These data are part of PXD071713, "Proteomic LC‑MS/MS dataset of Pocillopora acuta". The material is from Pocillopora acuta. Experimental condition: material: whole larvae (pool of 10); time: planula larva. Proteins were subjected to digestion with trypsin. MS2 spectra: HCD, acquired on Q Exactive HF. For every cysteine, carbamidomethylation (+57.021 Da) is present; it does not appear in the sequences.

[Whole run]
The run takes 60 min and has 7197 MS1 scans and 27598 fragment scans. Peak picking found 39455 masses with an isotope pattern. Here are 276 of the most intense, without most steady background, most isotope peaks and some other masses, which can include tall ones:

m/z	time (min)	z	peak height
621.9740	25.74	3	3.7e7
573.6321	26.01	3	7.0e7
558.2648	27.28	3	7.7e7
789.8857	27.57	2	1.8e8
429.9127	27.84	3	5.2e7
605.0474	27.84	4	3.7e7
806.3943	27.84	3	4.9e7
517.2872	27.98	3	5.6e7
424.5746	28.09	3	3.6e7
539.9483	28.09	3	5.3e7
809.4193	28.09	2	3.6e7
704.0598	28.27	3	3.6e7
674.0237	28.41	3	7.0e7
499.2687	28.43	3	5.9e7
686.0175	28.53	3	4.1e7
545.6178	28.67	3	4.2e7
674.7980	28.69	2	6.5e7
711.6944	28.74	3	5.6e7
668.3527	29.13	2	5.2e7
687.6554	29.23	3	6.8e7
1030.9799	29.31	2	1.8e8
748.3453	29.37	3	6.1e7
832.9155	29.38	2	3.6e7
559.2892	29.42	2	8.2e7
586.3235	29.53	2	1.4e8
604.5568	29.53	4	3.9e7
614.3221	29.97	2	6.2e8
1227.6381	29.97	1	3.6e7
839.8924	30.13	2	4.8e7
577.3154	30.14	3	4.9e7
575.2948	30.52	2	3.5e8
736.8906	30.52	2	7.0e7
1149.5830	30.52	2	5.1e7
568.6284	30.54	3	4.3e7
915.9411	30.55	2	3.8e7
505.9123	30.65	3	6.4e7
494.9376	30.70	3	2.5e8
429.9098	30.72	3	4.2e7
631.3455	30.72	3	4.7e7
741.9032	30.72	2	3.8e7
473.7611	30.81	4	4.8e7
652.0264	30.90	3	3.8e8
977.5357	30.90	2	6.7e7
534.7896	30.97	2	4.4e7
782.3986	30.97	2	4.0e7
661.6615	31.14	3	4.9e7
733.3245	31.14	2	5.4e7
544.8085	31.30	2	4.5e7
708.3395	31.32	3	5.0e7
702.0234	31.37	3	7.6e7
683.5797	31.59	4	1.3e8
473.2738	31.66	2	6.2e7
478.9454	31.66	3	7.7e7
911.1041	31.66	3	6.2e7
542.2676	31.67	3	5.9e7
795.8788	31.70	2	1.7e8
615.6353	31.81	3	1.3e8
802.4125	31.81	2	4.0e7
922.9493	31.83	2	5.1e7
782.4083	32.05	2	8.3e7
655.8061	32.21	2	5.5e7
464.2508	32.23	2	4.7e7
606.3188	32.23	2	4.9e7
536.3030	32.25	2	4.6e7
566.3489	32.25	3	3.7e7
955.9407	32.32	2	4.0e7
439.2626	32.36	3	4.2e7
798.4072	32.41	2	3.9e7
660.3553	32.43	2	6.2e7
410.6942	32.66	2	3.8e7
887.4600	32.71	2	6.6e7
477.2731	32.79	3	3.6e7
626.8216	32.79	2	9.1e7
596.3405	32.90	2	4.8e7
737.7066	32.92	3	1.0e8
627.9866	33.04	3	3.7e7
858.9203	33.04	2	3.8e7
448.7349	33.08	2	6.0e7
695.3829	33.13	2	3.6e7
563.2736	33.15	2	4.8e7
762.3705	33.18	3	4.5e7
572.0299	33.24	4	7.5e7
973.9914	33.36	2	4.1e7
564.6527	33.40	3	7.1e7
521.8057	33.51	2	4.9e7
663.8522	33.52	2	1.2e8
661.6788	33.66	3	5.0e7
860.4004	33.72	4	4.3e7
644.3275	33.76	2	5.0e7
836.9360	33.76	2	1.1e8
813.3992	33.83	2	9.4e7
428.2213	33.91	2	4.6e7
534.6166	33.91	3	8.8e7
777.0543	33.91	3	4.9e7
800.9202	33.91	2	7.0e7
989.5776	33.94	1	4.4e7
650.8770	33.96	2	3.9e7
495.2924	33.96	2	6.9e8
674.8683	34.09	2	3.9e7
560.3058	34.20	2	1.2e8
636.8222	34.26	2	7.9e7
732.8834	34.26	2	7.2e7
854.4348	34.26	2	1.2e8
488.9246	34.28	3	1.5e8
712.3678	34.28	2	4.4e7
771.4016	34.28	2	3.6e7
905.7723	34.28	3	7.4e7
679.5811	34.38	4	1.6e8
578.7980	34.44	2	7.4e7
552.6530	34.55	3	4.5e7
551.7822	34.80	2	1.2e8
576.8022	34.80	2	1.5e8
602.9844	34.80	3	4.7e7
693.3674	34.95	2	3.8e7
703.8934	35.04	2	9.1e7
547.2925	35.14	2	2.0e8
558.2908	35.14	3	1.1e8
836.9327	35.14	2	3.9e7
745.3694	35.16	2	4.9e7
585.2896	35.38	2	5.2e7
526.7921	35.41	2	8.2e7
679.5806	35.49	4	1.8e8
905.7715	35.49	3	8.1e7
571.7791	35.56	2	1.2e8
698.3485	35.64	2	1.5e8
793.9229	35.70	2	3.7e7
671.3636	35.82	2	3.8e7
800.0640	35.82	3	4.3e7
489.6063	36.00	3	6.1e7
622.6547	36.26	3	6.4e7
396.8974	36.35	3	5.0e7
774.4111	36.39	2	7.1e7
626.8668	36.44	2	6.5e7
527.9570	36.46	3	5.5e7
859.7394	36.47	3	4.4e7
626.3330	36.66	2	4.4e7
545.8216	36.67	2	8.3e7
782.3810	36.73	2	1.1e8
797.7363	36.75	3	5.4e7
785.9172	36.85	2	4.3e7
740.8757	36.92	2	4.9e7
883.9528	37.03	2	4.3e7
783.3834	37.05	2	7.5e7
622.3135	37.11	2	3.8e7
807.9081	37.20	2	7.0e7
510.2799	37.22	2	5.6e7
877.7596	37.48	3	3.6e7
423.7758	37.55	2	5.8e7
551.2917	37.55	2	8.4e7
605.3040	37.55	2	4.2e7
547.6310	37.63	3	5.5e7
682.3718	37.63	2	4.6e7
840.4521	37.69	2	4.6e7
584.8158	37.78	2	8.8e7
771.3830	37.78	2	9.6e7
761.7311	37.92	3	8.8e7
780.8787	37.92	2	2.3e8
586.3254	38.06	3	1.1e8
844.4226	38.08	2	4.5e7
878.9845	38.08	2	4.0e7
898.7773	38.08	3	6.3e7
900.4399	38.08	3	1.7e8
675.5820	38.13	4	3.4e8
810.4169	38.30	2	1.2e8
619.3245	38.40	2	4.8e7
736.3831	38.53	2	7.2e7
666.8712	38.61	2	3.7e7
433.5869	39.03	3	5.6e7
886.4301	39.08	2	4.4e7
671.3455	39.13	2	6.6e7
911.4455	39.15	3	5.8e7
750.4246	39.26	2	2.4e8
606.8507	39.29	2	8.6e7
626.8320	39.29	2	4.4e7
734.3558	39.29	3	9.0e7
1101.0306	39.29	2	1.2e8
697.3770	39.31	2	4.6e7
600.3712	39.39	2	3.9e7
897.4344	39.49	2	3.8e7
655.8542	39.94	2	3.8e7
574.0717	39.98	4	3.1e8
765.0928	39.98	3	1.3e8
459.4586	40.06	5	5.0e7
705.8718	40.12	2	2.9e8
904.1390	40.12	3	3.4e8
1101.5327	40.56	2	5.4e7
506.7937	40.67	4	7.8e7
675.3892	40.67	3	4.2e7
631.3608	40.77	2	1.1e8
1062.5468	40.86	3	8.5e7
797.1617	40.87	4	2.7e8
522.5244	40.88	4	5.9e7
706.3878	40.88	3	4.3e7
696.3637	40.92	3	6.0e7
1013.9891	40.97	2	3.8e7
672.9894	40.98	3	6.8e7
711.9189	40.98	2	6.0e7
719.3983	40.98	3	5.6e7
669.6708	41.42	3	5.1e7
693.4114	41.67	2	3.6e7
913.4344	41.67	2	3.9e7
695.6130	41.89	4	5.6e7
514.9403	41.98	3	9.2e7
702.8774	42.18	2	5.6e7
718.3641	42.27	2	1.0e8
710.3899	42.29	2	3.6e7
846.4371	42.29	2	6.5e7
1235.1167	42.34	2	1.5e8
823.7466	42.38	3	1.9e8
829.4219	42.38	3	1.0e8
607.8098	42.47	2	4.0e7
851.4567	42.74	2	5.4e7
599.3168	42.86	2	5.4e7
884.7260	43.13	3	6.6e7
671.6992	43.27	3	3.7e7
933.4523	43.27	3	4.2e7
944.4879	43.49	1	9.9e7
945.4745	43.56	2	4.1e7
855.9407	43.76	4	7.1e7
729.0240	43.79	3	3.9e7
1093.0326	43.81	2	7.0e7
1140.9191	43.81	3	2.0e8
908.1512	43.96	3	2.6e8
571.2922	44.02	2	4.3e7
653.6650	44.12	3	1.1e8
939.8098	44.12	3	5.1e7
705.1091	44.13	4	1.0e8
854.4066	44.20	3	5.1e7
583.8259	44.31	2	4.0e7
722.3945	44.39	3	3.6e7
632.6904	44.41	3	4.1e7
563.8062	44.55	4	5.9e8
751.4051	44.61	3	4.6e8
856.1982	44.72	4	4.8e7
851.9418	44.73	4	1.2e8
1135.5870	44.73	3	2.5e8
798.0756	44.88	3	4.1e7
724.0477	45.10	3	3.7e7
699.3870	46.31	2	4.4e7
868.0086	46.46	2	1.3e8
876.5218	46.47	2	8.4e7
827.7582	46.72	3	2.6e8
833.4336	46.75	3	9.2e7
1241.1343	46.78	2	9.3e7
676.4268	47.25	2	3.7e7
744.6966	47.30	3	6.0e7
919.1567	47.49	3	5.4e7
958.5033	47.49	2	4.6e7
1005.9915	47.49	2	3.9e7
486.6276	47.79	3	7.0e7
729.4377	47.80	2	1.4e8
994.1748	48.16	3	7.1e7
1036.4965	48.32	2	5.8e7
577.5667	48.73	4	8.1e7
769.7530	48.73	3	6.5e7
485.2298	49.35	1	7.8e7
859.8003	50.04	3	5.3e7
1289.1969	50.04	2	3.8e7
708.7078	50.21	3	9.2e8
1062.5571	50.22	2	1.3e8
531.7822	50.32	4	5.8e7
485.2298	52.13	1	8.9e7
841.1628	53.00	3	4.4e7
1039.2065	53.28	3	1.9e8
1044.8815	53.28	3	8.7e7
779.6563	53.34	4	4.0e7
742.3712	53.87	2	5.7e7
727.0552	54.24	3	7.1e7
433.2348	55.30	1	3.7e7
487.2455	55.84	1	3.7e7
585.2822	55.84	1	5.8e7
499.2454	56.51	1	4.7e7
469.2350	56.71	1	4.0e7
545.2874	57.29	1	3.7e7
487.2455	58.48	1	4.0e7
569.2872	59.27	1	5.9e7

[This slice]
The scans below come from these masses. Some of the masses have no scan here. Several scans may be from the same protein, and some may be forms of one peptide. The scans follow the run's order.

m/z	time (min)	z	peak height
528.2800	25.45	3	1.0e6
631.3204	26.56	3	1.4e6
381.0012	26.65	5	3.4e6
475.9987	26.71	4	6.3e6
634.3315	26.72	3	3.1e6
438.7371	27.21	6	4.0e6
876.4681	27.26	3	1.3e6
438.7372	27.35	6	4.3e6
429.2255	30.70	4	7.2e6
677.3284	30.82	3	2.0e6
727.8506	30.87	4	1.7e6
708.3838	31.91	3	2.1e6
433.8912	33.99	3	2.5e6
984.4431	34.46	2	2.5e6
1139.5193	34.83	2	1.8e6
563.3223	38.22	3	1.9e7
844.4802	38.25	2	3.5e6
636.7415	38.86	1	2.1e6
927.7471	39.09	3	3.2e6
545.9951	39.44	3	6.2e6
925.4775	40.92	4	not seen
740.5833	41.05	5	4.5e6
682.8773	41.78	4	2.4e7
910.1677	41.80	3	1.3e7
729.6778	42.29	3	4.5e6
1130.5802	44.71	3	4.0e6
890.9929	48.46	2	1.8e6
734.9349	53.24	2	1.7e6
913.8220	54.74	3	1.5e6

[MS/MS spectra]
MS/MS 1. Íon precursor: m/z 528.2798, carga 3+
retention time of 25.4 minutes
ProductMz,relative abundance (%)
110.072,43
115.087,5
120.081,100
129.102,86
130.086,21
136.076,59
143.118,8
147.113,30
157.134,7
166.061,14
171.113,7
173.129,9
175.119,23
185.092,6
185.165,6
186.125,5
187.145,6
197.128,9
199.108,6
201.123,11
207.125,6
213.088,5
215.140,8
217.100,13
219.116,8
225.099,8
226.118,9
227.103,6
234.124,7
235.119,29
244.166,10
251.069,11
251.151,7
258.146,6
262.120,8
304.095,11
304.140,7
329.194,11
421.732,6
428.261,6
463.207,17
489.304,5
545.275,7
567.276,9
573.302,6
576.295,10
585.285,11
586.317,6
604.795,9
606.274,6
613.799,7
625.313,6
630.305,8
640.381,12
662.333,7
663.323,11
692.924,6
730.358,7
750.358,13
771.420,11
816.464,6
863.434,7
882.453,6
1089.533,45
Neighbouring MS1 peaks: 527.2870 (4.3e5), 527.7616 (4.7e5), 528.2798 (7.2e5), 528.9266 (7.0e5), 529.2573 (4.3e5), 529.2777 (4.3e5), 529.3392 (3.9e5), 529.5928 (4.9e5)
Peak assignments:
y1+ +K	147.113
y6+	640.381
y7+ +M	771.420
b2+ +TP	199.108
b6+	585.285
b13++	662.333
y1-H2O+	129.102
y1-NH3+	130.086
y8-NH3+	882.453
b6-H2O+	567.276
a2+	171.113
imm(H)	110.072
Rank 1: TPTTPSVQMGSVHIK
Match probability: 90%
Source protein: Coatomer subunit delta (pdam_00001851, A0A3M6TNT3, Pocillopora damicornis)

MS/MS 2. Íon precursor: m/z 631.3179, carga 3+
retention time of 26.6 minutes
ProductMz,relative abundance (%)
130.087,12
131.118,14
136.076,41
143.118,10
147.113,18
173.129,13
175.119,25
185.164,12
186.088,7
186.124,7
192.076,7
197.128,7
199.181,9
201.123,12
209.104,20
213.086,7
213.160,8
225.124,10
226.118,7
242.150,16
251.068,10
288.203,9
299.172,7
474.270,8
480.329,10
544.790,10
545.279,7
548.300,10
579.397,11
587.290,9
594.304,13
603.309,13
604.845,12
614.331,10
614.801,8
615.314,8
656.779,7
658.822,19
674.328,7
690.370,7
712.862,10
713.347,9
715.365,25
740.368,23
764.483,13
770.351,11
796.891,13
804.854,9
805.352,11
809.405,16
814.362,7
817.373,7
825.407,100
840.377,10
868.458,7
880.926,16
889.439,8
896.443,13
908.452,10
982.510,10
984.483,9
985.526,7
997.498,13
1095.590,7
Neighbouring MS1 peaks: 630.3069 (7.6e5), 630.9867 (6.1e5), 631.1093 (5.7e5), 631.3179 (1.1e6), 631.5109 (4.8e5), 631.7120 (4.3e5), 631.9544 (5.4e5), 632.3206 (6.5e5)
Peak assignments:
y1+ +R	175.119
y5+	674.328
y10++	594.304
y11++ +E	658.822
y12++ +L	715.365
y13++ +Y	796.891
y14++ +G	825.407
y15++ +Q	889.439
b2+ +LQ	242.150
b3+ +G	299.172
y15-NH3++	880.926
b2-NH3+	225.124
imm(Y)	136.076
Rank 1: LQGYLEVNGSRPEICR at M+1
Match probability: 99%
Source protein: Eukaryotic translation initiation factor 3 subunit C (PMEA_00004009, A0AAU9WE55, Pocillopora meandrina)

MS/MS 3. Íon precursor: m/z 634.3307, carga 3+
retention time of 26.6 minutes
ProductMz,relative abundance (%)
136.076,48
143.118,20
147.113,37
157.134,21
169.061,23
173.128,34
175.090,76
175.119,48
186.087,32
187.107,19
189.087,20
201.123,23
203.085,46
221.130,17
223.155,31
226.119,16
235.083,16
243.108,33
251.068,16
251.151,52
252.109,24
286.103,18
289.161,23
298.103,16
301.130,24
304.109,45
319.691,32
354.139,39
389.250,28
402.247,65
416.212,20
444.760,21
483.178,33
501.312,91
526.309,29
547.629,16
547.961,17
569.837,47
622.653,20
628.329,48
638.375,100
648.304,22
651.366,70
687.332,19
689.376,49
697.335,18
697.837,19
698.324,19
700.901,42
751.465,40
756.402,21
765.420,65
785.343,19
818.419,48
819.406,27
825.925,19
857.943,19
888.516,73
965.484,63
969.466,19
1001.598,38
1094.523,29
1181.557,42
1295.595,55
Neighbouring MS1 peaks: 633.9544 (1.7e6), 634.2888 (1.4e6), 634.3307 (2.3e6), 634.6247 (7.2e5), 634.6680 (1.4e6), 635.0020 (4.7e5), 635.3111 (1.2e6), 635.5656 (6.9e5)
Peak assignments:
y1+ +R	175.119
y3+ +GG	289.161
y4+ +L	402.247
y5+ +V	501.312
y6+ +H	638.375
y6++	319.691
y7+ +I	751.465
y8+ +H	888.516
y8++	444.760
y9+ +L	1001.598
y10++ +H	569.837
y11++ +Y	651.366
y12++ +V	700.901
y13++ +E	765.420
b2-H2O+	169.061
b4-H2O+	354.139
b5-H2O+	483.178
p-H2O+++	628.329
internal GQ	186.087
internal HL-CO	223.155
internal GGQ	243.108
internal HL	251.151
internal YH	301.130
imm(Y)	136.076
Rank 1: EGGQEVYHLHIHVLGGR
Match probability: 99%
Source protein: HIT domain-containing protein (PMEA_00021942, A0AAU9W069, Pocillopora meandrina)
Probably co-isolated: MATSDVNSEFEYHTIR (3+, m/z 633.96): b2+ 203.085, y3+ 389.250, y4+ 526.309, y5+ 689.376, y6+ 818.419, y7+ 965.484, y8+ 1094.523, y9+ 1181.557, y10+ 1295.595

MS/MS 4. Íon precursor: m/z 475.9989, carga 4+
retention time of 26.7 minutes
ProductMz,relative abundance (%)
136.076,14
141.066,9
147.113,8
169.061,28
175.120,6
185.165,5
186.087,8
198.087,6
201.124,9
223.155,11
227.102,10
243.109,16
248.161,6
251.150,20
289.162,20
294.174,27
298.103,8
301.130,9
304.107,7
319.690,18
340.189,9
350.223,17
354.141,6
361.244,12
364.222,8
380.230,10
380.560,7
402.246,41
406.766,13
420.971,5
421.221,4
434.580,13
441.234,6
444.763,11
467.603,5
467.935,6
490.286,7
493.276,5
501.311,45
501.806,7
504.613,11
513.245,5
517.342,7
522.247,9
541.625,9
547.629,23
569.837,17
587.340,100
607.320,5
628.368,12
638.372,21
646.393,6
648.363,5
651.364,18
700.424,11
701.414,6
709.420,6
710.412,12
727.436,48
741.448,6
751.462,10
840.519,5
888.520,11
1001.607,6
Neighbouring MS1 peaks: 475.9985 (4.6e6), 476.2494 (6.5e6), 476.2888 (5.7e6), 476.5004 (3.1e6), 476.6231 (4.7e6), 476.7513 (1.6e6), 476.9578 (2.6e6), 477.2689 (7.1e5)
The same neutral mass as scan 3, in a different charge state and at about the same time. The peaks in common include scan 3's y6+, y6++, y7+, y8+, y8++, y9+, y10++ and y11++.
Peak assignments:
y1+ +R	175.120
y3+ +GG	289.162
y4+ +L	402.246
y5+ +V	501.311
y6+ +H	638.372
y6++	319.690
y7+ +I	751.462
y8+ +H	888.520
y8++	444.763
y9+ +L	1001.607
y10++ +H	569.837
y10+++	380.230
y11++ +Y	651.364
y11+++	434.580
y12+++ +V	467.603
b2-H2O+	169.061
b4-H2O+	354.141
internal GGQ	243.109
imm(Y)	136.076
y12+++ M+1	467.935
Rank 1: EGGQEVYHLHIHVLGGR
Match probability: 99%
Source protein: HIT domain-containing protein (PMEA_00021942, A0AAU9W069, Pocillopora meandrina)
Probably co-isolated: KKLEEVIPELTK (3+, m/z 476.29): y1+ 147.113, y2+ 248.161, y3+ 361.244, y4+ 490.286, y5+ 587.340, b5+ 628.368, y6+ 700.424, b6+ 727.436, b7+ 840.519

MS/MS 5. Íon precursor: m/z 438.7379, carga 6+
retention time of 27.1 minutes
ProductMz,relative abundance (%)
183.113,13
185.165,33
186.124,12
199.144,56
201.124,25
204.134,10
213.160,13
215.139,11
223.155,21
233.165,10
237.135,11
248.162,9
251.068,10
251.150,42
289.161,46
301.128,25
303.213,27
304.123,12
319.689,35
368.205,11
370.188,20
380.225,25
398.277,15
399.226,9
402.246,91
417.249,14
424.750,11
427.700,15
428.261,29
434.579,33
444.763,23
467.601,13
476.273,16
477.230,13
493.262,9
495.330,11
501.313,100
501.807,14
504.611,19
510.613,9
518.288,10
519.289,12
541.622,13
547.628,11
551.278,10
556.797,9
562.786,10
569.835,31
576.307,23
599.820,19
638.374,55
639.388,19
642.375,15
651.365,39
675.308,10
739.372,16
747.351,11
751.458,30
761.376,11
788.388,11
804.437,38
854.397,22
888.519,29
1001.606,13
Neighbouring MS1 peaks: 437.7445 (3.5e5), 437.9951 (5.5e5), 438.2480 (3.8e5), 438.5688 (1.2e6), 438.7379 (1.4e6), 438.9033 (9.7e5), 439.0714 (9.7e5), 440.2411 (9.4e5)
Peak assignments:
y3+ +GGR	289.161
y4+ +L	402.246
y5+ +V	501.313
y6+ +H	638.374
y6++	319.689
y7+ +I	751.458
y8+ +H	888.519
y8++	444.763
y9+ +L	1001.606
y10++ +H	569.835
y10+++	380.225
y11++ +Y	651.365
y11+++	434.579
y12+++ +V	467.601
y13+++ +E	510.613
b2+ +VV	199.144
internal VI-CO	185.165
internal GK	186.124
internal VI	213.160
internal HL-CO	223.155
internal HV	237.135
internal HL	251.150
internal YH	301.128
Rank 1: VVINDGKEGGQEVYHLHIHVLGGR at M+1
Match probability: 95%
Source protein: HIT domain-containing protein (PMEA_00021942, A0AAU9W069, Pocillopora meandrina)

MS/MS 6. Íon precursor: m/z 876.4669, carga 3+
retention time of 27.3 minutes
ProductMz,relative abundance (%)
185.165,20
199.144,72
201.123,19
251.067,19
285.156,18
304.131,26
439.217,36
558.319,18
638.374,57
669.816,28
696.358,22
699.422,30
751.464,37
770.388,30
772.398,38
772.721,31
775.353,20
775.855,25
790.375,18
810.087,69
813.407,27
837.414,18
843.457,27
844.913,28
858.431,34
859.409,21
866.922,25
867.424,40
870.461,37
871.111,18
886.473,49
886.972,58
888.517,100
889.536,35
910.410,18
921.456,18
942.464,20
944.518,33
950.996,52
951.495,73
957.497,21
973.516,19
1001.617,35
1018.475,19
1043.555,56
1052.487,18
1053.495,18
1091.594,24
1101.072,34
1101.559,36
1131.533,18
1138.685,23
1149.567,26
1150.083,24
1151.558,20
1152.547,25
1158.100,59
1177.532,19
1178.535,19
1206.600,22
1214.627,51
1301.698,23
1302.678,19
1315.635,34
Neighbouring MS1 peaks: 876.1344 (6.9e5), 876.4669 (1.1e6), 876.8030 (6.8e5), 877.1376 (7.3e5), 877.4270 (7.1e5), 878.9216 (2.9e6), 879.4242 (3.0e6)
Peak assignments:
y6+	638.374
y7+ +I	751.464
y8+ +H	888.517
y9+ +L	1001.617
y11+ +YH	1301.698
y16++	886.473
y17++ +E	950.996
y19++ +GK	1043.555
y20++ +D	1101.072
y21++ +N	1158.100
y21+++	772.398
y22++ +I	1214.627
y22+++	810.087
b2+ +VV	199.144
b15++	813.407
y17-NH3++	942.464
y21-NH3++	1149.567
b10-H2O+	951.495
p-NH3+++	870.461
y16++ M+1	886.972
Rank 1: VVINDGKEGGQEVYHLHIHVLGGR at M+1
Match probability: 90%
Source protein: HIT domain-containing protein (PMEA_00021942, A0AAU9W069, Pocillopora meandrina)

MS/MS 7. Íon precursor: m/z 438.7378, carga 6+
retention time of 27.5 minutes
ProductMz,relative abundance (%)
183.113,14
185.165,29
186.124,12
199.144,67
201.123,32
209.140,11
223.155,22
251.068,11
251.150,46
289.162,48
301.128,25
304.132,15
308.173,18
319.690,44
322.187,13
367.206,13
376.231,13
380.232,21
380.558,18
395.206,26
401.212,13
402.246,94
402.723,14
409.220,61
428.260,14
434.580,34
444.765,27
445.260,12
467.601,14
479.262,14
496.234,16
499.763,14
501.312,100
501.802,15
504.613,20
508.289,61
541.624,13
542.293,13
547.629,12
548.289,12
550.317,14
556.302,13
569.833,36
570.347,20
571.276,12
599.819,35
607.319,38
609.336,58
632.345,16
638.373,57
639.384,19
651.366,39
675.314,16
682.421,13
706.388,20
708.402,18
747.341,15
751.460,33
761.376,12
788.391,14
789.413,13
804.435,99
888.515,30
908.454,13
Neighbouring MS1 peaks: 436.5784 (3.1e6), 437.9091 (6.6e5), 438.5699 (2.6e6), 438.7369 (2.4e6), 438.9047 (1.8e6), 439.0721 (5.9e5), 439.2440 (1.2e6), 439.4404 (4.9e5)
Peak assignments:
y3+ +GGR	289.162
y4+ +L	402.246
y5+ +V	501.312
y6+ +H	638.373
y6++	319.690
y7+ +I	751.460
y7++	376.231
y8+ +H	888.515
y8++	444.765
y10++ +HL	569.833
y11++ +Y	651.366
y11+++	434.580
y12+++ +V	467.601
b2+ +VV	199.144
b7-H2O+	708.402
Rank 1: VVINDGKEGGQEVYHLHIHVLGGR at M+1
Match probability: 85%
Source protein: HIT domain-containing protein (PMEA_00021942, A0AAU9W069, Pocillopora meandrina)

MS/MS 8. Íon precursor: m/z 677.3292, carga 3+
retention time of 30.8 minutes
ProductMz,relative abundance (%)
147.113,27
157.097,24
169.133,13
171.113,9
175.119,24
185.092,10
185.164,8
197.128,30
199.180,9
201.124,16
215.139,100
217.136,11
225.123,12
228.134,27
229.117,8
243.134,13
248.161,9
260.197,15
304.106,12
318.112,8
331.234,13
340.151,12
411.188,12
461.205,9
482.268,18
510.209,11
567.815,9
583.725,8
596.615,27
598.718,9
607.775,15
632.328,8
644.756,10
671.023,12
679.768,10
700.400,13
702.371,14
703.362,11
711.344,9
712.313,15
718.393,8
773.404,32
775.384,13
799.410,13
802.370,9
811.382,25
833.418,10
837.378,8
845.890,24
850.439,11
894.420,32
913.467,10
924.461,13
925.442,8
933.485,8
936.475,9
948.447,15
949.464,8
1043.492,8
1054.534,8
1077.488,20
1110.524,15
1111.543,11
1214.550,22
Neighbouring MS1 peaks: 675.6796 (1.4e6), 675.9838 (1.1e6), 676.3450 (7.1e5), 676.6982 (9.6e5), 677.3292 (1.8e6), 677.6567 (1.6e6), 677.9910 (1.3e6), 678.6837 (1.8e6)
Peak assignments:
y1+ +K	147.113
y2+ +I	260.197
y3+ +A	331.234
y6+ +QCV	718.393
y7+ +D	833.418
y8+ +D	948.447
y9+ +E	1077.488
y10+ +H	1214.550
y10++	607.775
y13++ +EFL	802.370
y14++ +S	845.890
y15++ +P	894.420
y15+++	596.615
b2+ +EI	243.134
y14-NH3++	837.378
b2-H2O+	225.123
a2+	215.139
internal PSEF	461.205
internal PSEFLH	711.344
Rank 1: EIPSEFLHEDDQCVAIK
Match probability: 90%
Source protein: HIT domain-containing protein (PMEA_00021942, A0AAU9W069, Pocillopora meandrina)

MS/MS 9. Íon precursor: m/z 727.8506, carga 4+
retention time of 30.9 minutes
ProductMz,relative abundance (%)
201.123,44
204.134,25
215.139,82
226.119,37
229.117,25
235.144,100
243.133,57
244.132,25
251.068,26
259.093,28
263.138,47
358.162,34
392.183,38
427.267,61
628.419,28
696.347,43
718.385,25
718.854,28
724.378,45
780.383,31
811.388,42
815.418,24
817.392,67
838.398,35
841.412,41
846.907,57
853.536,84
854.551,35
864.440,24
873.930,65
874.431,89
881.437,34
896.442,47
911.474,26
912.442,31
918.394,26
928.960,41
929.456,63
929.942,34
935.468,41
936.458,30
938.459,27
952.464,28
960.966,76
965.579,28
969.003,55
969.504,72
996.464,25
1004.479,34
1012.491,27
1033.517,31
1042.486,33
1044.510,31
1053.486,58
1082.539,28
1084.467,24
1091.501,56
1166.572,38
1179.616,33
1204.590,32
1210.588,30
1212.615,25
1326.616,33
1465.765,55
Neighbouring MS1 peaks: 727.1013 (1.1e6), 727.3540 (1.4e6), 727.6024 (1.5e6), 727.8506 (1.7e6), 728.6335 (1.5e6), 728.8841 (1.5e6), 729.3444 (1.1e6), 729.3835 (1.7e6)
Peak assignments:
y8+	841.412
y9+ +Y	1004.479
y10+ +S	1091.501
y11+ +L	1204.590
y15++	817.392
y16++ +L	873.930
y17++ +Q(deam)	938.459
b9+	918.394
y17-H2O++	929.456
y17-NH3++	929.942
b20-NH3++	1053.486
y16++ M+1	874.431
Rank 1: VGWSTDSANLQ(deam)LGEDKLSYGYDSSGKK at M+2
Match probability: 60%
Could also be: VGWSTDSANLQLGEDKLSYGYDSSGKK at M+3, 25%
Source protein: SAP domain-containing protein (pdam_00020638, A0A3M6UY15, Pocillopora damicornis)

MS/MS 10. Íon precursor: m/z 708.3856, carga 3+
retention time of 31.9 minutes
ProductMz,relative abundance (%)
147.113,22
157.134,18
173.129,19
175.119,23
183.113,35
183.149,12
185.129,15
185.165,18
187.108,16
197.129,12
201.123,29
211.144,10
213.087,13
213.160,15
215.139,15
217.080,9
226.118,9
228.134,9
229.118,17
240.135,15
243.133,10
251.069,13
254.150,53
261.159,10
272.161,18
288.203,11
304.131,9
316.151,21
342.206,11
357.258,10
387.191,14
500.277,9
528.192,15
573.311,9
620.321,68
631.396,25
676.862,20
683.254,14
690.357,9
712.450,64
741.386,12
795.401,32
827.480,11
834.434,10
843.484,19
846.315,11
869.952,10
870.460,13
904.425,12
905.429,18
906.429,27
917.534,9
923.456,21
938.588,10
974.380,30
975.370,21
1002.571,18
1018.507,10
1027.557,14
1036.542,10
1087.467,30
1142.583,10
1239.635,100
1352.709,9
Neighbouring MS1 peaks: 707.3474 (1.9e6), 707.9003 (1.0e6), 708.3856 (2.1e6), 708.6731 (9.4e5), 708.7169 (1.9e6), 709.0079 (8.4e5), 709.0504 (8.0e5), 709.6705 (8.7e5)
Peak assignments:
y1+ +R	175.119
y6+	712.450
y7+ +D	827.480
y9+ +AE	1027.557
y10+ +D	1142.583
y11+ +P	1239.635
y11++	620.321
y12+ +L	1352.709
y12++	676.862
y13++ +E	741.386
y15++ +SV	834.434
y16++ +A	869.952
b2+ +VT	201.123
b3+ +A	272.161
b2-H2O+	183.113
b3-H2O+	254.150
a2+	173.129
internal AI-CO	157.134
internal LP-CO	183.149
internal AI	185.129
internal SV	187.108
internal LP	211.144
internal PD	213.087
internal EL-CO	215.139
internal VE	229.118
internal EL	243.133
internal SVE	316.151
internal ASVE	387.191
internal PDAED	528.192
y16++ M+1	870.460
Rank 1: VTAIASVELPDAEDPKNVVR
Match probability: 99%
Source protein: SAP domain-containing protein (pdam_00020638, A0A3M6UY15, Pocillopora damicornis)

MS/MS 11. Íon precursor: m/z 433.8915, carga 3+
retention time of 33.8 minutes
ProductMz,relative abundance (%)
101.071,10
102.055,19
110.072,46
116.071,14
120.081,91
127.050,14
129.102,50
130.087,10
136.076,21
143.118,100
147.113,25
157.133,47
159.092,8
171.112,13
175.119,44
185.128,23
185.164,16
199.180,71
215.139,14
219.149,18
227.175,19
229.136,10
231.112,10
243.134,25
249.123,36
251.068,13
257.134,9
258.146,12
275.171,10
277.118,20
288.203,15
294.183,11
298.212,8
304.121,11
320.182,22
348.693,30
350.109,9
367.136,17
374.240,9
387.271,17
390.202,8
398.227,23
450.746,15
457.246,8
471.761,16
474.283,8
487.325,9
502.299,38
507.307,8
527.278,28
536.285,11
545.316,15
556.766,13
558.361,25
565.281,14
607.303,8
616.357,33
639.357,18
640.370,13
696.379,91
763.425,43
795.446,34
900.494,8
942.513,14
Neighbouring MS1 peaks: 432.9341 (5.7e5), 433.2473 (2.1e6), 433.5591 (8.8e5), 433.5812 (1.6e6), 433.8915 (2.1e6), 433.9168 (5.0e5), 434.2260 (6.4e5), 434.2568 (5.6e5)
Peak assignments:
y1+ +R	175.119
y2+ +L	288.203
y3+ +W	474.283
y4+ +A	545.316
y5+ +A	616.357
y6+ +F	763.425
y7++ +H	450.746
y9++ +DN	565.281
b2+ +GI	171.112
y9-NH3++	556.766
a2+	143.118
a3+	258.146
internal DNH	367.136
imm(H)	110.072
imm(F)	120.081
imm(W)	159.092
Rank 1: GIDNHFAAWLR
Match probability: 99%
Source protein: Complement component 1 Q subcomponent-binding protein, mitochondrial (pdam_00003686, A0A3M6UE96, Pocillopora damicornis)
Probably co-isolated: AILVNEVALVQK (3+, m/z 432.93): y1+ 147.113, b2+ 185.128, y2+ 275.171, b3+ 298.212, y3+ 374.240, y4+ 487.325, y5+ 558.361, b6+ 640.370

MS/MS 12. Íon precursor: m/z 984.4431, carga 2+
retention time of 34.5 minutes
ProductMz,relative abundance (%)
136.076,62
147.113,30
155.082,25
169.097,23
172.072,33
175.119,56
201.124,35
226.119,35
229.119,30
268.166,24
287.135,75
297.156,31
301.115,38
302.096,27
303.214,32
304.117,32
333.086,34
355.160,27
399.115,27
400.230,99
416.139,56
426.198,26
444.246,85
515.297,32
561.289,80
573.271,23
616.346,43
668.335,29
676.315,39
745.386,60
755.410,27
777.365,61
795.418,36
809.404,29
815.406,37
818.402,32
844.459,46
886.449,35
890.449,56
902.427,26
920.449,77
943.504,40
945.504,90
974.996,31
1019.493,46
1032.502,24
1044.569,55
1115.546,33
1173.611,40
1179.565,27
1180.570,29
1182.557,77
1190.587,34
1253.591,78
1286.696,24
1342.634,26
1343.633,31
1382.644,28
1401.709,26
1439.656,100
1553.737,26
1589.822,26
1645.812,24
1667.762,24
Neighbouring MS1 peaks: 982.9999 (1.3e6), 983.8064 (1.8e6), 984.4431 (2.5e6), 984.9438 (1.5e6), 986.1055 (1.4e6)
Peak assignments:
y1+ +K	147.113
y5+	561.289
y6+ +D	676.315
y7+ +T	777.365
y8+ +L	890.449
y9+ +E	1019.493
y10+ +Y	1182.557
y11+ +A	1253.591
y12+ +E	1382.644
y13+ +G	1439.656
y15+ +DL	1667.762
b2+ +NG	172.072
b3+ +E	301.115
b4+ +D	416.139
b4-NH3+	399.115
internal GED	302.096
imm(Y)	136.076
Rank 1: NGEDLGEAYELTDGLEDK
Match probability: 99%
Source protein: SAP domain-containing protein (pdam_00020638, A0A3M6UY15, Pocillopora damicornis)
Probably co-isolated: APQEFTIDTTEAGDADLEVTVETPDRK (3+, m/z 983.47): b2+ 169.097, b3+ 297.156, y2+ 303.214, b4+ 426.198, y4+ 515.297, b5+ 573.271, y5+ 616.346, y6+ 745.386, y7+ 844.459, b8+ 902.427, y8+ 945.504, y9+ 1044.569, y10+ 1173.611, y11+ 1286.696

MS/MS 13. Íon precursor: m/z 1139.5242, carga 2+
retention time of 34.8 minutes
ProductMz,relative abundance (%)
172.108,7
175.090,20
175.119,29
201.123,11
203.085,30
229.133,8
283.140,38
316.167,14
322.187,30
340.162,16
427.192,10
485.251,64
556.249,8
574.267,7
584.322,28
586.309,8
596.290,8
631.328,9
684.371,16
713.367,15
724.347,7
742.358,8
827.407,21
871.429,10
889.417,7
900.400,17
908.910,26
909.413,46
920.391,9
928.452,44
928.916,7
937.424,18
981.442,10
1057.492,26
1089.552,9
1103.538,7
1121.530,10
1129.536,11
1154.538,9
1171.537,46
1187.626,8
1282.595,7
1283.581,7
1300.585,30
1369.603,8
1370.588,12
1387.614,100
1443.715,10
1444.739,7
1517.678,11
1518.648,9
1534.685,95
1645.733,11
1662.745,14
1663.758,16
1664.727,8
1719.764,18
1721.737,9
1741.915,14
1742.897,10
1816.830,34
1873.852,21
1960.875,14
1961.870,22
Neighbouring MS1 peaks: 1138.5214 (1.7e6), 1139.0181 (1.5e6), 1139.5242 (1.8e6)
Peak assignments:
y1+ +R	175.119
y2+ +F	322.187
y3+ +Y	485.251
y4+ +V	584.322
y5+ +E	713.367
y6+ +N	827.407
y7+ +T	928.452
y8+ +E	1057.492
y9+ +N	1171.537
y10+ +E	1300.585
y11+ +S	1387.614
y12+ +F	1534.685
y13+ +Q	1662.745
y14+ +G	1719.764
y15+ +P	1816.830
y15++	908.910
y16+ +G	1873.852
y16++	937.424
y17+ +S	1960.875
b2+ +AM	203.085
b3+ +L	316.167
b8+	742.358
b9+ +F	889.417
y11-H2O+	1369.603
y11-NH3+	1370.588
y12-NH3+	1517.678
y13-NH3+	1645.733
y15-NH3++	900.400
y16-NH3++	928.916
b7-H2O+	596.290
b8-H2O+	724.347
a2+	175.090
internal LS	201.123
internal PGQ	283.140
internal GPGQ	340.162
y15++ M+1	909.413
y13+ M+1	1663.758
y17+ M+1	1961.870
Rank 1: AMLSGPGQFSENETNEVYFR at M+2
Match probability: 99%
Source protein: Elongin-C (pdam_00012748, A0A3M6TTH7, Pocillopora damicornis)

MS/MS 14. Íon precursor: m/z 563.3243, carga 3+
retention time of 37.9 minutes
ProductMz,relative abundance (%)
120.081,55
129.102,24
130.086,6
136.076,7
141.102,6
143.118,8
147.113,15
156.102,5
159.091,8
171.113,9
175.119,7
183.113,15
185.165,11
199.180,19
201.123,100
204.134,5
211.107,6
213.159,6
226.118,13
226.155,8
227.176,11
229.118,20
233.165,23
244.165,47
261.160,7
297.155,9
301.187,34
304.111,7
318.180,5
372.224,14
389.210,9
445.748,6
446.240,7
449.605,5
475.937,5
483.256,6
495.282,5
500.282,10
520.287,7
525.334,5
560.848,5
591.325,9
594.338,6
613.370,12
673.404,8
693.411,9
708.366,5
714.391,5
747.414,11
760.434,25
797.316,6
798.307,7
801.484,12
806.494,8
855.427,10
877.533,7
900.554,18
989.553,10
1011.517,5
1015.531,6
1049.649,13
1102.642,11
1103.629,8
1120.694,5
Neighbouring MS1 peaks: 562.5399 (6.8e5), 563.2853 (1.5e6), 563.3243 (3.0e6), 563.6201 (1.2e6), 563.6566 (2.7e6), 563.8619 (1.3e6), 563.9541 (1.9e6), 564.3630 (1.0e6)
Peak assignments:
y1+ +K	147.113
y2+ +P	244.165
y9+	1049.649
y9++	525.334
y10+ +A	1120.694
y10++	560.848
y12++ +PQ	673.404
b2+ +DI	229.118
y1-H2O+	129.102
y1-NH3+	130.086
y2-H2O+	226.155
b2-H2O+	211.107
b13-NH3++	714.391
a2+	201.123
internal PQA	297.155
internal PVHFL	594.338
internal PVHFLV	693.411
imm(F)	120.081
Rank 1: DINPQAPVHFLVIPK
Match probability: 90%
Source protein: HIT domain-containing protein (PMEA_00021942, A0AAU9W069, Pocillopora meandrina)

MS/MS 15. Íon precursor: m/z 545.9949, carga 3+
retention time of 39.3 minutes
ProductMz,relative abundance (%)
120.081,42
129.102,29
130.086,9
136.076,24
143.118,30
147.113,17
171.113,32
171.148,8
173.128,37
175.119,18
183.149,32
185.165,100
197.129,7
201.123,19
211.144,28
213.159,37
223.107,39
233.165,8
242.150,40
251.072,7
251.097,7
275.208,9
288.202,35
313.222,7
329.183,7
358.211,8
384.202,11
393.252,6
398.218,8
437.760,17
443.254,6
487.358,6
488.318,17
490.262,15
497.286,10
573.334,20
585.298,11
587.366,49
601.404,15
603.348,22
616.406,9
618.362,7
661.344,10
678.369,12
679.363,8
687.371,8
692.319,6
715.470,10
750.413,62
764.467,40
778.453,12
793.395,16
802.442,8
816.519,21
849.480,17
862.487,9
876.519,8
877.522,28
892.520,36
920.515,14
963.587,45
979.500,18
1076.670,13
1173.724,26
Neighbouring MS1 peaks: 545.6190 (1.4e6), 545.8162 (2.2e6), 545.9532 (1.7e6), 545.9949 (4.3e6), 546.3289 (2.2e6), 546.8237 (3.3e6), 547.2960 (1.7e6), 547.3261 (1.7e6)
Peak assignments:
y1+ +K	147.113
y2+ +K	275.208
y4+ +IV	487.358
y5+ +E	616.406
y6+ +V	715.470
y7+ +T	816.519
y8+ +F	963.587
y9+ +L	1076.670
y10+ +P	1173.724
y10++	587.366
b2+ +IV	213.159
y1-H2O+	129.102
y1-NH3+	130.086
b7-H2O+	802.442
a2+	185.165
internal PLF	358.211
internal PLFTVE	687.371
imm(F)	120.081
imm(Y)	136.076
Rank 1: IVSYPLFTVEIVKK
Match probability: 99%
Source protein: Complement component 1 Q subcomponent-binding protein, mitochondrial (pdam_00003686, A0A3M6UE96, Pocillopora damicornis)
Probably co-isolated: SLQYLSLLR (2+, m/z 546.82): y1+ 175.119, b2+ 201.123, y2+ 288.202, b3+ 329.183, y4+ 488.318, y5+ 601.404, y6+ 764.467, y7+ 892.520

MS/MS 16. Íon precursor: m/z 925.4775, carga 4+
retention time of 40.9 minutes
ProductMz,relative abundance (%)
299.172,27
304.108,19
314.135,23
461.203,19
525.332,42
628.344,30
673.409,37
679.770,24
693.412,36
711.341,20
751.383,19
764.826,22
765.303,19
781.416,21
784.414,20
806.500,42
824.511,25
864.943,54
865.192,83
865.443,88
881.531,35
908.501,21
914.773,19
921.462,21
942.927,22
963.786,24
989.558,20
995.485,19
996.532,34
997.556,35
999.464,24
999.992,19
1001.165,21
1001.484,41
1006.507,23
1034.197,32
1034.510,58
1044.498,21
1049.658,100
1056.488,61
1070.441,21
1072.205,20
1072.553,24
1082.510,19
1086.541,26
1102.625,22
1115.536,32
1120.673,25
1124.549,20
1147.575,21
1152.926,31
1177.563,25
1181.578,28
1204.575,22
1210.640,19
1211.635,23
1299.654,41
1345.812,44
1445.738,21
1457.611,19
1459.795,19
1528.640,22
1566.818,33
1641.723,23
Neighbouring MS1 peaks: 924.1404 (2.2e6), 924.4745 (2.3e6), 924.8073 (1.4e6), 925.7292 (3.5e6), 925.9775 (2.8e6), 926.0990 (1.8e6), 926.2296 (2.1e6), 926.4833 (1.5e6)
Compared with scan 14, the neutral mass is about 2010.93 Da heavier. The peaks in common include that scan's y9+, y9++ and y12++.
Peak assignments:
y9+	1049.658
y9++	525.332
y12+ +PQA	1345.812
y12++	673.409
y30+++	1152.926
b9+	1082.510
b20++	1177.563
Rank 1: EIPSEFLHEDDQCVAIKDINPQAPVHFLVIPK
Match probability: 60%
Source protein: HIT domain-containing protein (PMEA_00021942, A0AAU9W069, Pocillopora meandrina), if the peptide is right

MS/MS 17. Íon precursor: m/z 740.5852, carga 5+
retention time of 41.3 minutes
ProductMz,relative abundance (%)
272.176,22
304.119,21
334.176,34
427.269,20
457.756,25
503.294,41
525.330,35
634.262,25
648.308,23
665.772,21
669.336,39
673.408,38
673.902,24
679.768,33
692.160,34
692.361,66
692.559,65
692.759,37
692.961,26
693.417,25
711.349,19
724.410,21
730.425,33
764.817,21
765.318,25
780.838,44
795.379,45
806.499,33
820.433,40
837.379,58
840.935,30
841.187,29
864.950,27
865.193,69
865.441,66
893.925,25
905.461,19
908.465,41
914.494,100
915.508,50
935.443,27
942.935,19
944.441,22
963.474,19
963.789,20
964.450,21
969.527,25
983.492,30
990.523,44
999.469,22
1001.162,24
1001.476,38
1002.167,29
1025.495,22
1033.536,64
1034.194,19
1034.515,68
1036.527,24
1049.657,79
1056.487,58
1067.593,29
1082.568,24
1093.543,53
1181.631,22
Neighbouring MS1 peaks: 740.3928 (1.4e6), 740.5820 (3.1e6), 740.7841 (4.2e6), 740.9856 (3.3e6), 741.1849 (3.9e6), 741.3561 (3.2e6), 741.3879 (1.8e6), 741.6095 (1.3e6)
Relative to scan 14, this peptide measures about 2010.94 Da heavier. Recurring here: scan 14's y9+, y9++ and y12++.
Peak assignments:
y7++	427.269
y9+ +PV	1049.657
y9++	525.330
y12++ +PQA	673.408
y13++ +N	730.425
y30^5	692.160
y30^5 M+1	692.361
y30^5 M+2	692.559
y30^5 M+3	692.759
Rank 1: EIPSEFLHEDDQCVAIKDINPQAPVHFLVIPK
Match probability: 60%
Source protein: HIT domain-containing protein (PMEA_00021942, A0AAU9W069, Pocillopora meandrina), if the peptide is right

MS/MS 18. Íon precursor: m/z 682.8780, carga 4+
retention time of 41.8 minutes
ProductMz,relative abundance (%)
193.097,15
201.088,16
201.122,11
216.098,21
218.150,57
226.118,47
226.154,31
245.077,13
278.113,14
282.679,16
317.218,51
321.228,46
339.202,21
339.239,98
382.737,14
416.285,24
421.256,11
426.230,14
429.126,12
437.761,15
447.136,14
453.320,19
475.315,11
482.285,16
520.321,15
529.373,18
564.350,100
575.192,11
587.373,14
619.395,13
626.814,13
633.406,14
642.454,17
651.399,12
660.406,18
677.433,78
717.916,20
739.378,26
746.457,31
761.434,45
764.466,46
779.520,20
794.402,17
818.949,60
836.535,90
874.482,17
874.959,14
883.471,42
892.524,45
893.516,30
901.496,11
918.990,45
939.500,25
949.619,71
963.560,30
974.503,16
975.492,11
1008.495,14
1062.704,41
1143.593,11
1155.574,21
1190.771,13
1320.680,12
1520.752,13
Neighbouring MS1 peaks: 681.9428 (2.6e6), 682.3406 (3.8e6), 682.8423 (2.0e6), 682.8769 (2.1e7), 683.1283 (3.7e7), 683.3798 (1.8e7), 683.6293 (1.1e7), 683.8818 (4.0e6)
Peak assignments:
y2+ +AK	218.150
y3+ +V	317.218
y4+ +V	416.285
y5+ +L	529.373
y6+ +L	642.454
y7+ +H	779.520
y8+ +G	836.535
y9+ +L	949.619
y9++	475.315
y10+ +L	1062.704
y11+ +Q	1190.771
y12++ +E	660.406
y13++ +D	717.916
y14++ +S	761.434
y15++ +D	818.949
y16++ +E	883.471
y17++ +A	918.990
b2+ +KP	226.154
b3+ +I	339.239
b5+ +PQ	564.350
b5++	282.679
b6+ +L	677.433
b7+ +S	764.466
b7++	382.737
b8+ +Q	892.524
b9+ +A	963.560
b9++	482.285
b18++	975.492
y2-NH3+	201.122
y11-NH3++	587.373
y12-H2O++	651.399
y16-NH3++	874.959
y18-NH3++	974.503
b3-H2O+	321.228
b7-H2O+	746.457
b8-H2O++	437.761
internal AE	201.088
internal SQ	216.098
internal PQ	226.118
internal ED	245.077
internal IPQ	339.202
internal LLGH	421.256
internal EDSD	447.136
Rank 1: KPIPQLSQAEDSDEQLLGHLLVVAK
Match probability: 99%
Source protein: HIT domain-containing protein (PMEA_00021942, A0AAU9W069, Pocillopora meandrina)

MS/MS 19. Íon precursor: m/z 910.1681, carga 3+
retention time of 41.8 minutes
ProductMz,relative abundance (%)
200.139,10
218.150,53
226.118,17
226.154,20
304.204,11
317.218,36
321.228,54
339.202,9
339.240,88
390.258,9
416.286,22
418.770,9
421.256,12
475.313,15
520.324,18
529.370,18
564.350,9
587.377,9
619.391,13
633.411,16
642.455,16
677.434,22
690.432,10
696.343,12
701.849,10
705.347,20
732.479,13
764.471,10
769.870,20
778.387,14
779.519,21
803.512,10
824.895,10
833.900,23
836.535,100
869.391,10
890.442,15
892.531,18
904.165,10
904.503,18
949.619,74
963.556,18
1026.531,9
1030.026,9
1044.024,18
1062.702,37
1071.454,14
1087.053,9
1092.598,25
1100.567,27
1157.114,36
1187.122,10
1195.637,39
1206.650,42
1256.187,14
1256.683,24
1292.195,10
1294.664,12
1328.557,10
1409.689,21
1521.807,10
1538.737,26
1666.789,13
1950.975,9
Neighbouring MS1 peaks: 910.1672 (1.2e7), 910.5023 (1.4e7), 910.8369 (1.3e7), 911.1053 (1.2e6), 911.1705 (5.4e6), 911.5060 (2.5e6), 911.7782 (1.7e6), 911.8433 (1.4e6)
Same neutral mass as scan 18, in a different charge state and at about the same time. Recurring here: scan 18's y4+, y5+, y6+, y7+, y8+, y9+, y9++ and y10+.
Peak assignments:
y2+ +AK	218.150
y3+ +V	317.218
y4+ +V	416.286
y5+ +L	529.370
y6+ +L	642.455
y7+ +H	779.519
y7++	390.258
y8+ +G	836.535
y8++	418.770
y9+ +L	949.619
y9++	475.313
y10+ +L	1062.702
y19++	1026.531
y22++ +PQL	1195.637
b2+ +KP	226.154
b3+ +I	339.240
b5+ +PQ	564.350
b6+ +L	677.434
b7+ +S	764.471
b8+ +Q	892.531
b9+ +A	963.556
b10+ +E	1092.598
b12+ +DS	1294.664
b13+ +D	1409.689
b13++	705.347
b14+ +E	1538.737
b14++	769.870
b15+ +Q	1666.789
b15++	833.900
b16++ +L	890.442
b19++ +LGH	1044.024
b20++ +L	1100.567
b21++ +L	1157.114
b22++ +V	1206.650
b23++ +V	1256.187
y2-H2O+	200.139
y11-NH3++	587.377
y22-NH3++	1187.122
y24-NH3++	1292.195
b3-H2O+	321.228
b13-H2O++	696.343
b15-H2O++	824.895
p-H2O+++	904.165
internal PQ	226.118
internal IPQ	339.202
internal LLGH	421.256
p-H2O+++ M+1	904.503
b23++ M+1	1256.683
Rank 1: KPIPQLSQAEDSDEQLLGHLLVVAK
Match probability: 99%
Source protein: HIT domain-containing protein (PMEA_00021942, A0AAU9W069, Pocillopora meandrina)

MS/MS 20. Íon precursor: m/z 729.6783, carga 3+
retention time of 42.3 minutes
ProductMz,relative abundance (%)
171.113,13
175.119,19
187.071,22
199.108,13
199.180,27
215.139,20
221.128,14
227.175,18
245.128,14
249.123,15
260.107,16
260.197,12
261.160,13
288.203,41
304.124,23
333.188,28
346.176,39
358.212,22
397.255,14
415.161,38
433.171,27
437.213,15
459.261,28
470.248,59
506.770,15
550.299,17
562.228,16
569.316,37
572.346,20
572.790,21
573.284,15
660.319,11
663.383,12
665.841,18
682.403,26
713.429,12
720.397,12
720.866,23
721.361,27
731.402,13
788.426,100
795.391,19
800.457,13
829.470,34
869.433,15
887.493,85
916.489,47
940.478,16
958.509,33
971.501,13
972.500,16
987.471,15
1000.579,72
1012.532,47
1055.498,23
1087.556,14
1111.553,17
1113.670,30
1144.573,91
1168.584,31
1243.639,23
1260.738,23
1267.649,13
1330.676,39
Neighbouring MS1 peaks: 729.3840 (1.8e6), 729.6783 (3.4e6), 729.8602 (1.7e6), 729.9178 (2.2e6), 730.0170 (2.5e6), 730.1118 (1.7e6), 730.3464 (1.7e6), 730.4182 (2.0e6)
Peak assignments:
y1+ +R	175.119
y3+ +GT	333.188
y4+ +H	470.248
y5+ +V	569.316
y6+ +L	682.403
y7+ +F	829.470
y8+ +E	958.509
y9+ +E	1087.556
y10+ +G	1144.573
y10++	572.790
y11+ +V	1243.639
y12+ +S	1330.676
y12++	665.841
y14++ +MQ	795.391
b2+ +EG	187.071
y13-H2O++	720.866
y13-NH3++	721.361
b4-H2O+	433.171
Rank 1: EGYTFMQSVGEEFLVHGTR
Match probability: 99%
Source protein: SAP domain-containing protein (pdam_00020638, A0A3M6UY15, Pocillopora damicornis)
Probably co-isolated: TPFLLVGTQVDLR (2+, m/z 729.92): b2+ 199.108, y2+ 288.203, b3+ 346.176, b4+ 459.261, b5+ 572.346, y6+ 731.402, y7+ 788.426, y8+ 887.493, y9+ 1000.579, y11+ 1260.738

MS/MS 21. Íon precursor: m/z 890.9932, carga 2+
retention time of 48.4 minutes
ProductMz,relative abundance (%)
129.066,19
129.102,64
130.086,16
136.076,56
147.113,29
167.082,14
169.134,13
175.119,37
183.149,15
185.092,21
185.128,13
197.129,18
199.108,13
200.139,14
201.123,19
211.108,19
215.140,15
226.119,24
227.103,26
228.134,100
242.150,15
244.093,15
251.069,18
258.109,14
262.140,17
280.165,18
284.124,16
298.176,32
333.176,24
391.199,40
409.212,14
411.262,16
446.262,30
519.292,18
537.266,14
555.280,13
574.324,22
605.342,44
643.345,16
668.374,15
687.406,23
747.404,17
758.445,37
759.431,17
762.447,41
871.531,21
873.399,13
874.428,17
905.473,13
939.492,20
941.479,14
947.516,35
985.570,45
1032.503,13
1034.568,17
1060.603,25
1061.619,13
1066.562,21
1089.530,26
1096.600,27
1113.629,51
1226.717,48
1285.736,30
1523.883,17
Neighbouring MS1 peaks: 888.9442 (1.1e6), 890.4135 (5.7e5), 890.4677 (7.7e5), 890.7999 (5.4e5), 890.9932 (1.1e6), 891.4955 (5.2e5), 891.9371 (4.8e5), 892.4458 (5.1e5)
Peak assignments:
y1+ +K	147.113
y2+ +D	262.140
y3+ +A	333.176
y4+ +L	446.262
y5+ +Q	574.324
y6+ +L	687.406
y7+ +A	758.445
y8+ +L	871.531
y9+ +N	985.570
y10+ +Q	1113.629
y11+ +L	1226.717
y14+ +PSL	1523.883
y14++	762.447
b2+ +GA	129.066
b3+ +E	258.109
b6+ +PSL	555.280
y1-H2O+	129.102
y1-NH3+	130.086
y10-NH3+	1096.600
y11-NH3++	605.342
b6-H2O+	537.266
internal PSL-H2O	280.165
internal PSL	298.176
internal PSLL	411.262
Rank 1: GAEPSLLQNLALQLADK
Match probability: 99%
Source protein: Eukaryotic translation initiation factor 3 subunit C (PMEA_00004009, A0AAU9WE55, Pocillopora meandrina)

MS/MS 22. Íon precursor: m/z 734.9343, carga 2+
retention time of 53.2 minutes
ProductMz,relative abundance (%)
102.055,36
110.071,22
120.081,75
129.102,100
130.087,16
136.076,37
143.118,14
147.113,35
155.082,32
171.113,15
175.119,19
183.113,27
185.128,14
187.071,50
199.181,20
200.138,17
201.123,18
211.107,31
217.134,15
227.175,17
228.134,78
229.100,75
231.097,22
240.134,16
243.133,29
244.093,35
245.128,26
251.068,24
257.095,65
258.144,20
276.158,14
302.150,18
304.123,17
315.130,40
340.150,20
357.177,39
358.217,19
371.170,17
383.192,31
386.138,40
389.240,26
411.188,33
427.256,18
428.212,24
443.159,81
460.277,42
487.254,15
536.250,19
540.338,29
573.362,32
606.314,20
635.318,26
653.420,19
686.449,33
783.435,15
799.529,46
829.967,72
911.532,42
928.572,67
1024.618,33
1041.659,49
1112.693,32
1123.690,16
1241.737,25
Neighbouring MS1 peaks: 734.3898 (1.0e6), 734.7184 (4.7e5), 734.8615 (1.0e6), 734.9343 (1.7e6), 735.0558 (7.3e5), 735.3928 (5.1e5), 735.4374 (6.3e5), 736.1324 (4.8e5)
Peak assignments:
y1+ +K	147.113
y2+ +E	276.158
y3+ +L	389.240
y4+ +A	460.277
y5+ +L	573.362
y6+ +L	686.449
y7+ +I	799.529
y8+ +E	928.572
y9+ +L	1041.659
y10+ +A	1112.693
y11+ +E	1241.737
b2+ +LN	228.134
b3+ +E	357.177
b4+ +A	428.212
y1-H2O+	129.102
y1-NH3+	130.087
y2-H2O+	258.144
b2-NH3+	211.107
b3-NH3+	340.150
b4-NH3+	411.188
a2+	200.138
internal NEA	315.130
internal ALEI	427.256
imm(E)	102.055
Rank 1: LNEALEILLALEK
Match probability: 99%
Source protein: PCI domain-containing protein (pdam_00019355, A0A3M6UQ20, Pocillopora damicornis)

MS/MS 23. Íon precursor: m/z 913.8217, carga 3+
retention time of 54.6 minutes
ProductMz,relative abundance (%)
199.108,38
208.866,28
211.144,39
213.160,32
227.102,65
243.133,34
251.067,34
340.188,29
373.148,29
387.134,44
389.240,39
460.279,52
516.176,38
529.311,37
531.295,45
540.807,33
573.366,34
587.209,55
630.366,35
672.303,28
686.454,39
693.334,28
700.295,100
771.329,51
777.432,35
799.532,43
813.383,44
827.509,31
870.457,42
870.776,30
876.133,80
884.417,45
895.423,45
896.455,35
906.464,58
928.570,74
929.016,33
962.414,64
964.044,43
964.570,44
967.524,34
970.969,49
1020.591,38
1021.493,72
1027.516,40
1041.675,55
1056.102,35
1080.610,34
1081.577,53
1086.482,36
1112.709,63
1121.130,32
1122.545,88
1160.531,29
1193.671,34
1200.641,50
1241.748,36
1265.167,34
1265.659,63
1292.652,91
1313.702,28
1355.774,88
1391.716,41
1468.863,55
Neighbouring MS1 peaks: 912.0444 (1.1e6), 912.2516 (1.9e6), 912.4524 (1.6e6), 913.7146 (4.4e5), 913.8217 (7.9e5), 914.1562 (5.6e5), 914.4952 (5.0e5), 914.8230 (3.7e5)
Compared with scan 22, this peptide measures about 1270.59 Da heavier. Recurring here: that scan's y4+, y5+, y6+, y7+, y8+, y9+, y10+ and y11+.
Peak assignments:
y3+ +LEK	389.240
y4+ +A	460.279
y5+ +L	573.366
y6+ +L	686.454
y7+ +I	799.532
y8+ +E	928.570
y9+ +L	1041.675
y10+ +A	1112.709
y11+ +E	1241.748
y12+ +N	1355.774
y13+ +L	1468.863
y15++ +GK	827.509
y18++ +ASD	964.044
y19++ +L	1020.591
y20++ +A	1056.102
y22++ +CE	1200.641
y23++ +E	1265.167
y24++ +P	1313.702
y24+++	876.133
b2+ +IP	211.144
b3+ +E	340.188
b6+ +CEA	700.295
b7+ +L	813.383
b8+ +A	884.417
b10+ +SD	1086.482
b17++	906.464
b18++ +E	970.969
b19++ +I	1027.516
a6+	672.303
internal PE-CO	199.108
internal PE	227.102
internal LE	243.133
internal PEC	387.134
internal PECE	516.176
y23++ M+1	1265.659
Rank 1: IPECEALASDGKLNEALEILLALEK
Match probability: 99%
Source protein: PCI domain-containing protein (pdam_00019355, A0A3M6UQ20, Pocillopora damicornis)

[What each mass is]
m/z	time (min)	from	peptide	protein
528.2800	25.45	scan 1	TPTTPSVQMGSVHIK	Coatomer subunit delta (A0A3M6TNT3)
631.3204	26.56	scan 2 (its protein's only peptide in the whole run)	LQGYLEVNGSRPEICR at M+1	Eukaryotic translation initiation factor 3 subunit C (A0AAU9WE55) (rests on one peptide)
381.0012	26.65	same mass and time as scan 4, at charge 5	EGGQEVYHLHIHVLGGR	HIT domain-containing protein (A0AAU9W069)
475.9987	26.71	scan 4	EGGQEVYHLHIHVLGGR	HIT domain-containing protein (A0AAU9W069)
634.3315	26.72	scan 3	EGGQEVYHLHIHVLGGR	HIT domain-containing protein (A0AAU9W069)
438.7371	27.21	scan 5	VVINDGKEGGQEVYHLHIHVLGGR at M+1	HIT domain-containing protein (A0AAU9W069)
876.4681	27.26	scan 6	VVINDGKEGGQEVYHLHIHVLGGR at M+1	HIT domain-containing protein (A0AAU9W069)
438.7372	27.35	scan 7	VVINDGKEGGQEVYHLHIHVLGGR at M+1	HIT domain-containing protein (A0AAU9W069)
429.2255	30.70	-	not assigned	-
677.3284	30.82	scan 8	EIPSEFLHEDDQCVAIK	HIT domain-containing protein (A0AAU9W069)
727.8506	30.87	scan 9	VGWSTDSANLQ(deam)LGEDKLSYGYDSSGKK at M+2 (uncertain)	SAP domain-containing protein (A0A3M6UY15)
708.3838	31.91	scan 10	VTAIASVELPDAEDPKNVVR	SAP domain-containing protein (A0A3M6UY15)
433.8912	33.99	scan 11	GIDNHFAAWLR	Complement component 1 Q subcomponent-binding protein, mitochondrial (A0A3M6UE96)
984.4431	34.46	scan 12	NGEDLGEAYELTDGLEDK	SAP domain-containing protein (A0A3M6UY15)
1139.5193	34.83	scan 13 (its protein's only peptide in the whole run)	AMLSGPGQFSENETNEVYFR at M+2	Elongin-C (A0A3M6TTH7) (rests on one peptide)
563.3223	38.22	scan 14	DINPQAPVHFLVIPK	HIT domain-containing protein (A0AAU9W069)
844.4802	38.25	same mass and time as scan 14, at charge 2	DINPQAPVHFLVIPK	HIT domain-containing protein (A0AAU9W069)
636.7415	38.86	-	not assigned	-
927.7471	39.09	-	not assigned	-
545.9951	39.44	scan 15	IVSYPLFTVEIVKK	Complement component 1 Q subcomponent-binding protein, mitochondrial (A0A3M6UE96)
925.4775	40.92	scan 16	EIPSEFLHEDDQCVAIKDINPQAPVHFLVIPK (uncertain)	HIT domain-containing protein (A0AAU9W069), if the peptide is right
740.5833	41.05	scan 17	EIPSEFLHEDDQCVAIKDINPQAPVHFLVIPK (uncertain)	HIT domain-containing protein (A0AAU9W069), if the peptide is right
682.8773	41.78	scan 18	KPIPQLSQAEDSDEQLLGHLLVVAK	HIT domain-containing protein (A0AAU9W069)
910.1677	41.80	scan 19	KPIPQLSQAEDSDEQLLGHLLVVAK	HIT domain-containing protein (A0AAU9W069)
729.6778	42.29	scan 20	EGYTFMQSVGEEFLVHGTR	SAP domain-containing protein (A0A3M6UY15)
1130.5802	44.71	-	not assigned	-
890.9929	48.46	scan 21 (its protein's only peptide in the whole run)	GAEPSLLQNLALQLADK	Eukaryotic translation initiation factor 3 subunit C (A0AAU9WE55) (rests on one peptide)
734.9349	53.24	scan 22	LNEALEILLALEK	PCI domain-containing protein (A0A3M6UQ20)
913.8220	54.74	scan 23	IPECEALASDGKLNEALEILLALEK	PCI domain-containing protein (A0A3M6UQ20)

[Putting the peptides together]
- Scans 2 and 21: 2 peptides of Eukaryotic translation initiation factor 3 subunit C (PMEA_00004009, A0AAU9WE55, Pocillopora meandrina). These scans cover residues 481-496 and 845-861 of its 940 residues.
- Scans 3, 4, 5, 6, 7, 8, 14, 18 and 19: 5 peptides of HIT domain-containing protein (PMEA_00021942, A0AAU9W069, Pocillopora meandrina). These scans cover residues 15-71 and 85-108 of its 115 residues. Scans 16 and 17 may belong here too.
- Scans 9, 10, 12 and 20: 4 peptides of SAP domain-containing protein (pdam_00020638, A0A3M6UY15, Pocillopora damicornis). These scans cover residues 266-312, 349-366 and 395-413 of its 807 residues.
- Scans 11 and 15: 2 peptides of Complement component 1 Q subcomponent-binding protein, mitochondrial (pdam_00003686, A0A3M6UE96, Pocillopora damicornis). These scans cover residues 239-252 and 322-332 of its 357 residues.
- Scans 22 and 23: 2 peptides of PCI domain-containing protein (pdam_00019355, A0A3M6UQ20, Pocillopora damicornis). These scans cover residues 26-50 of its 454 residues.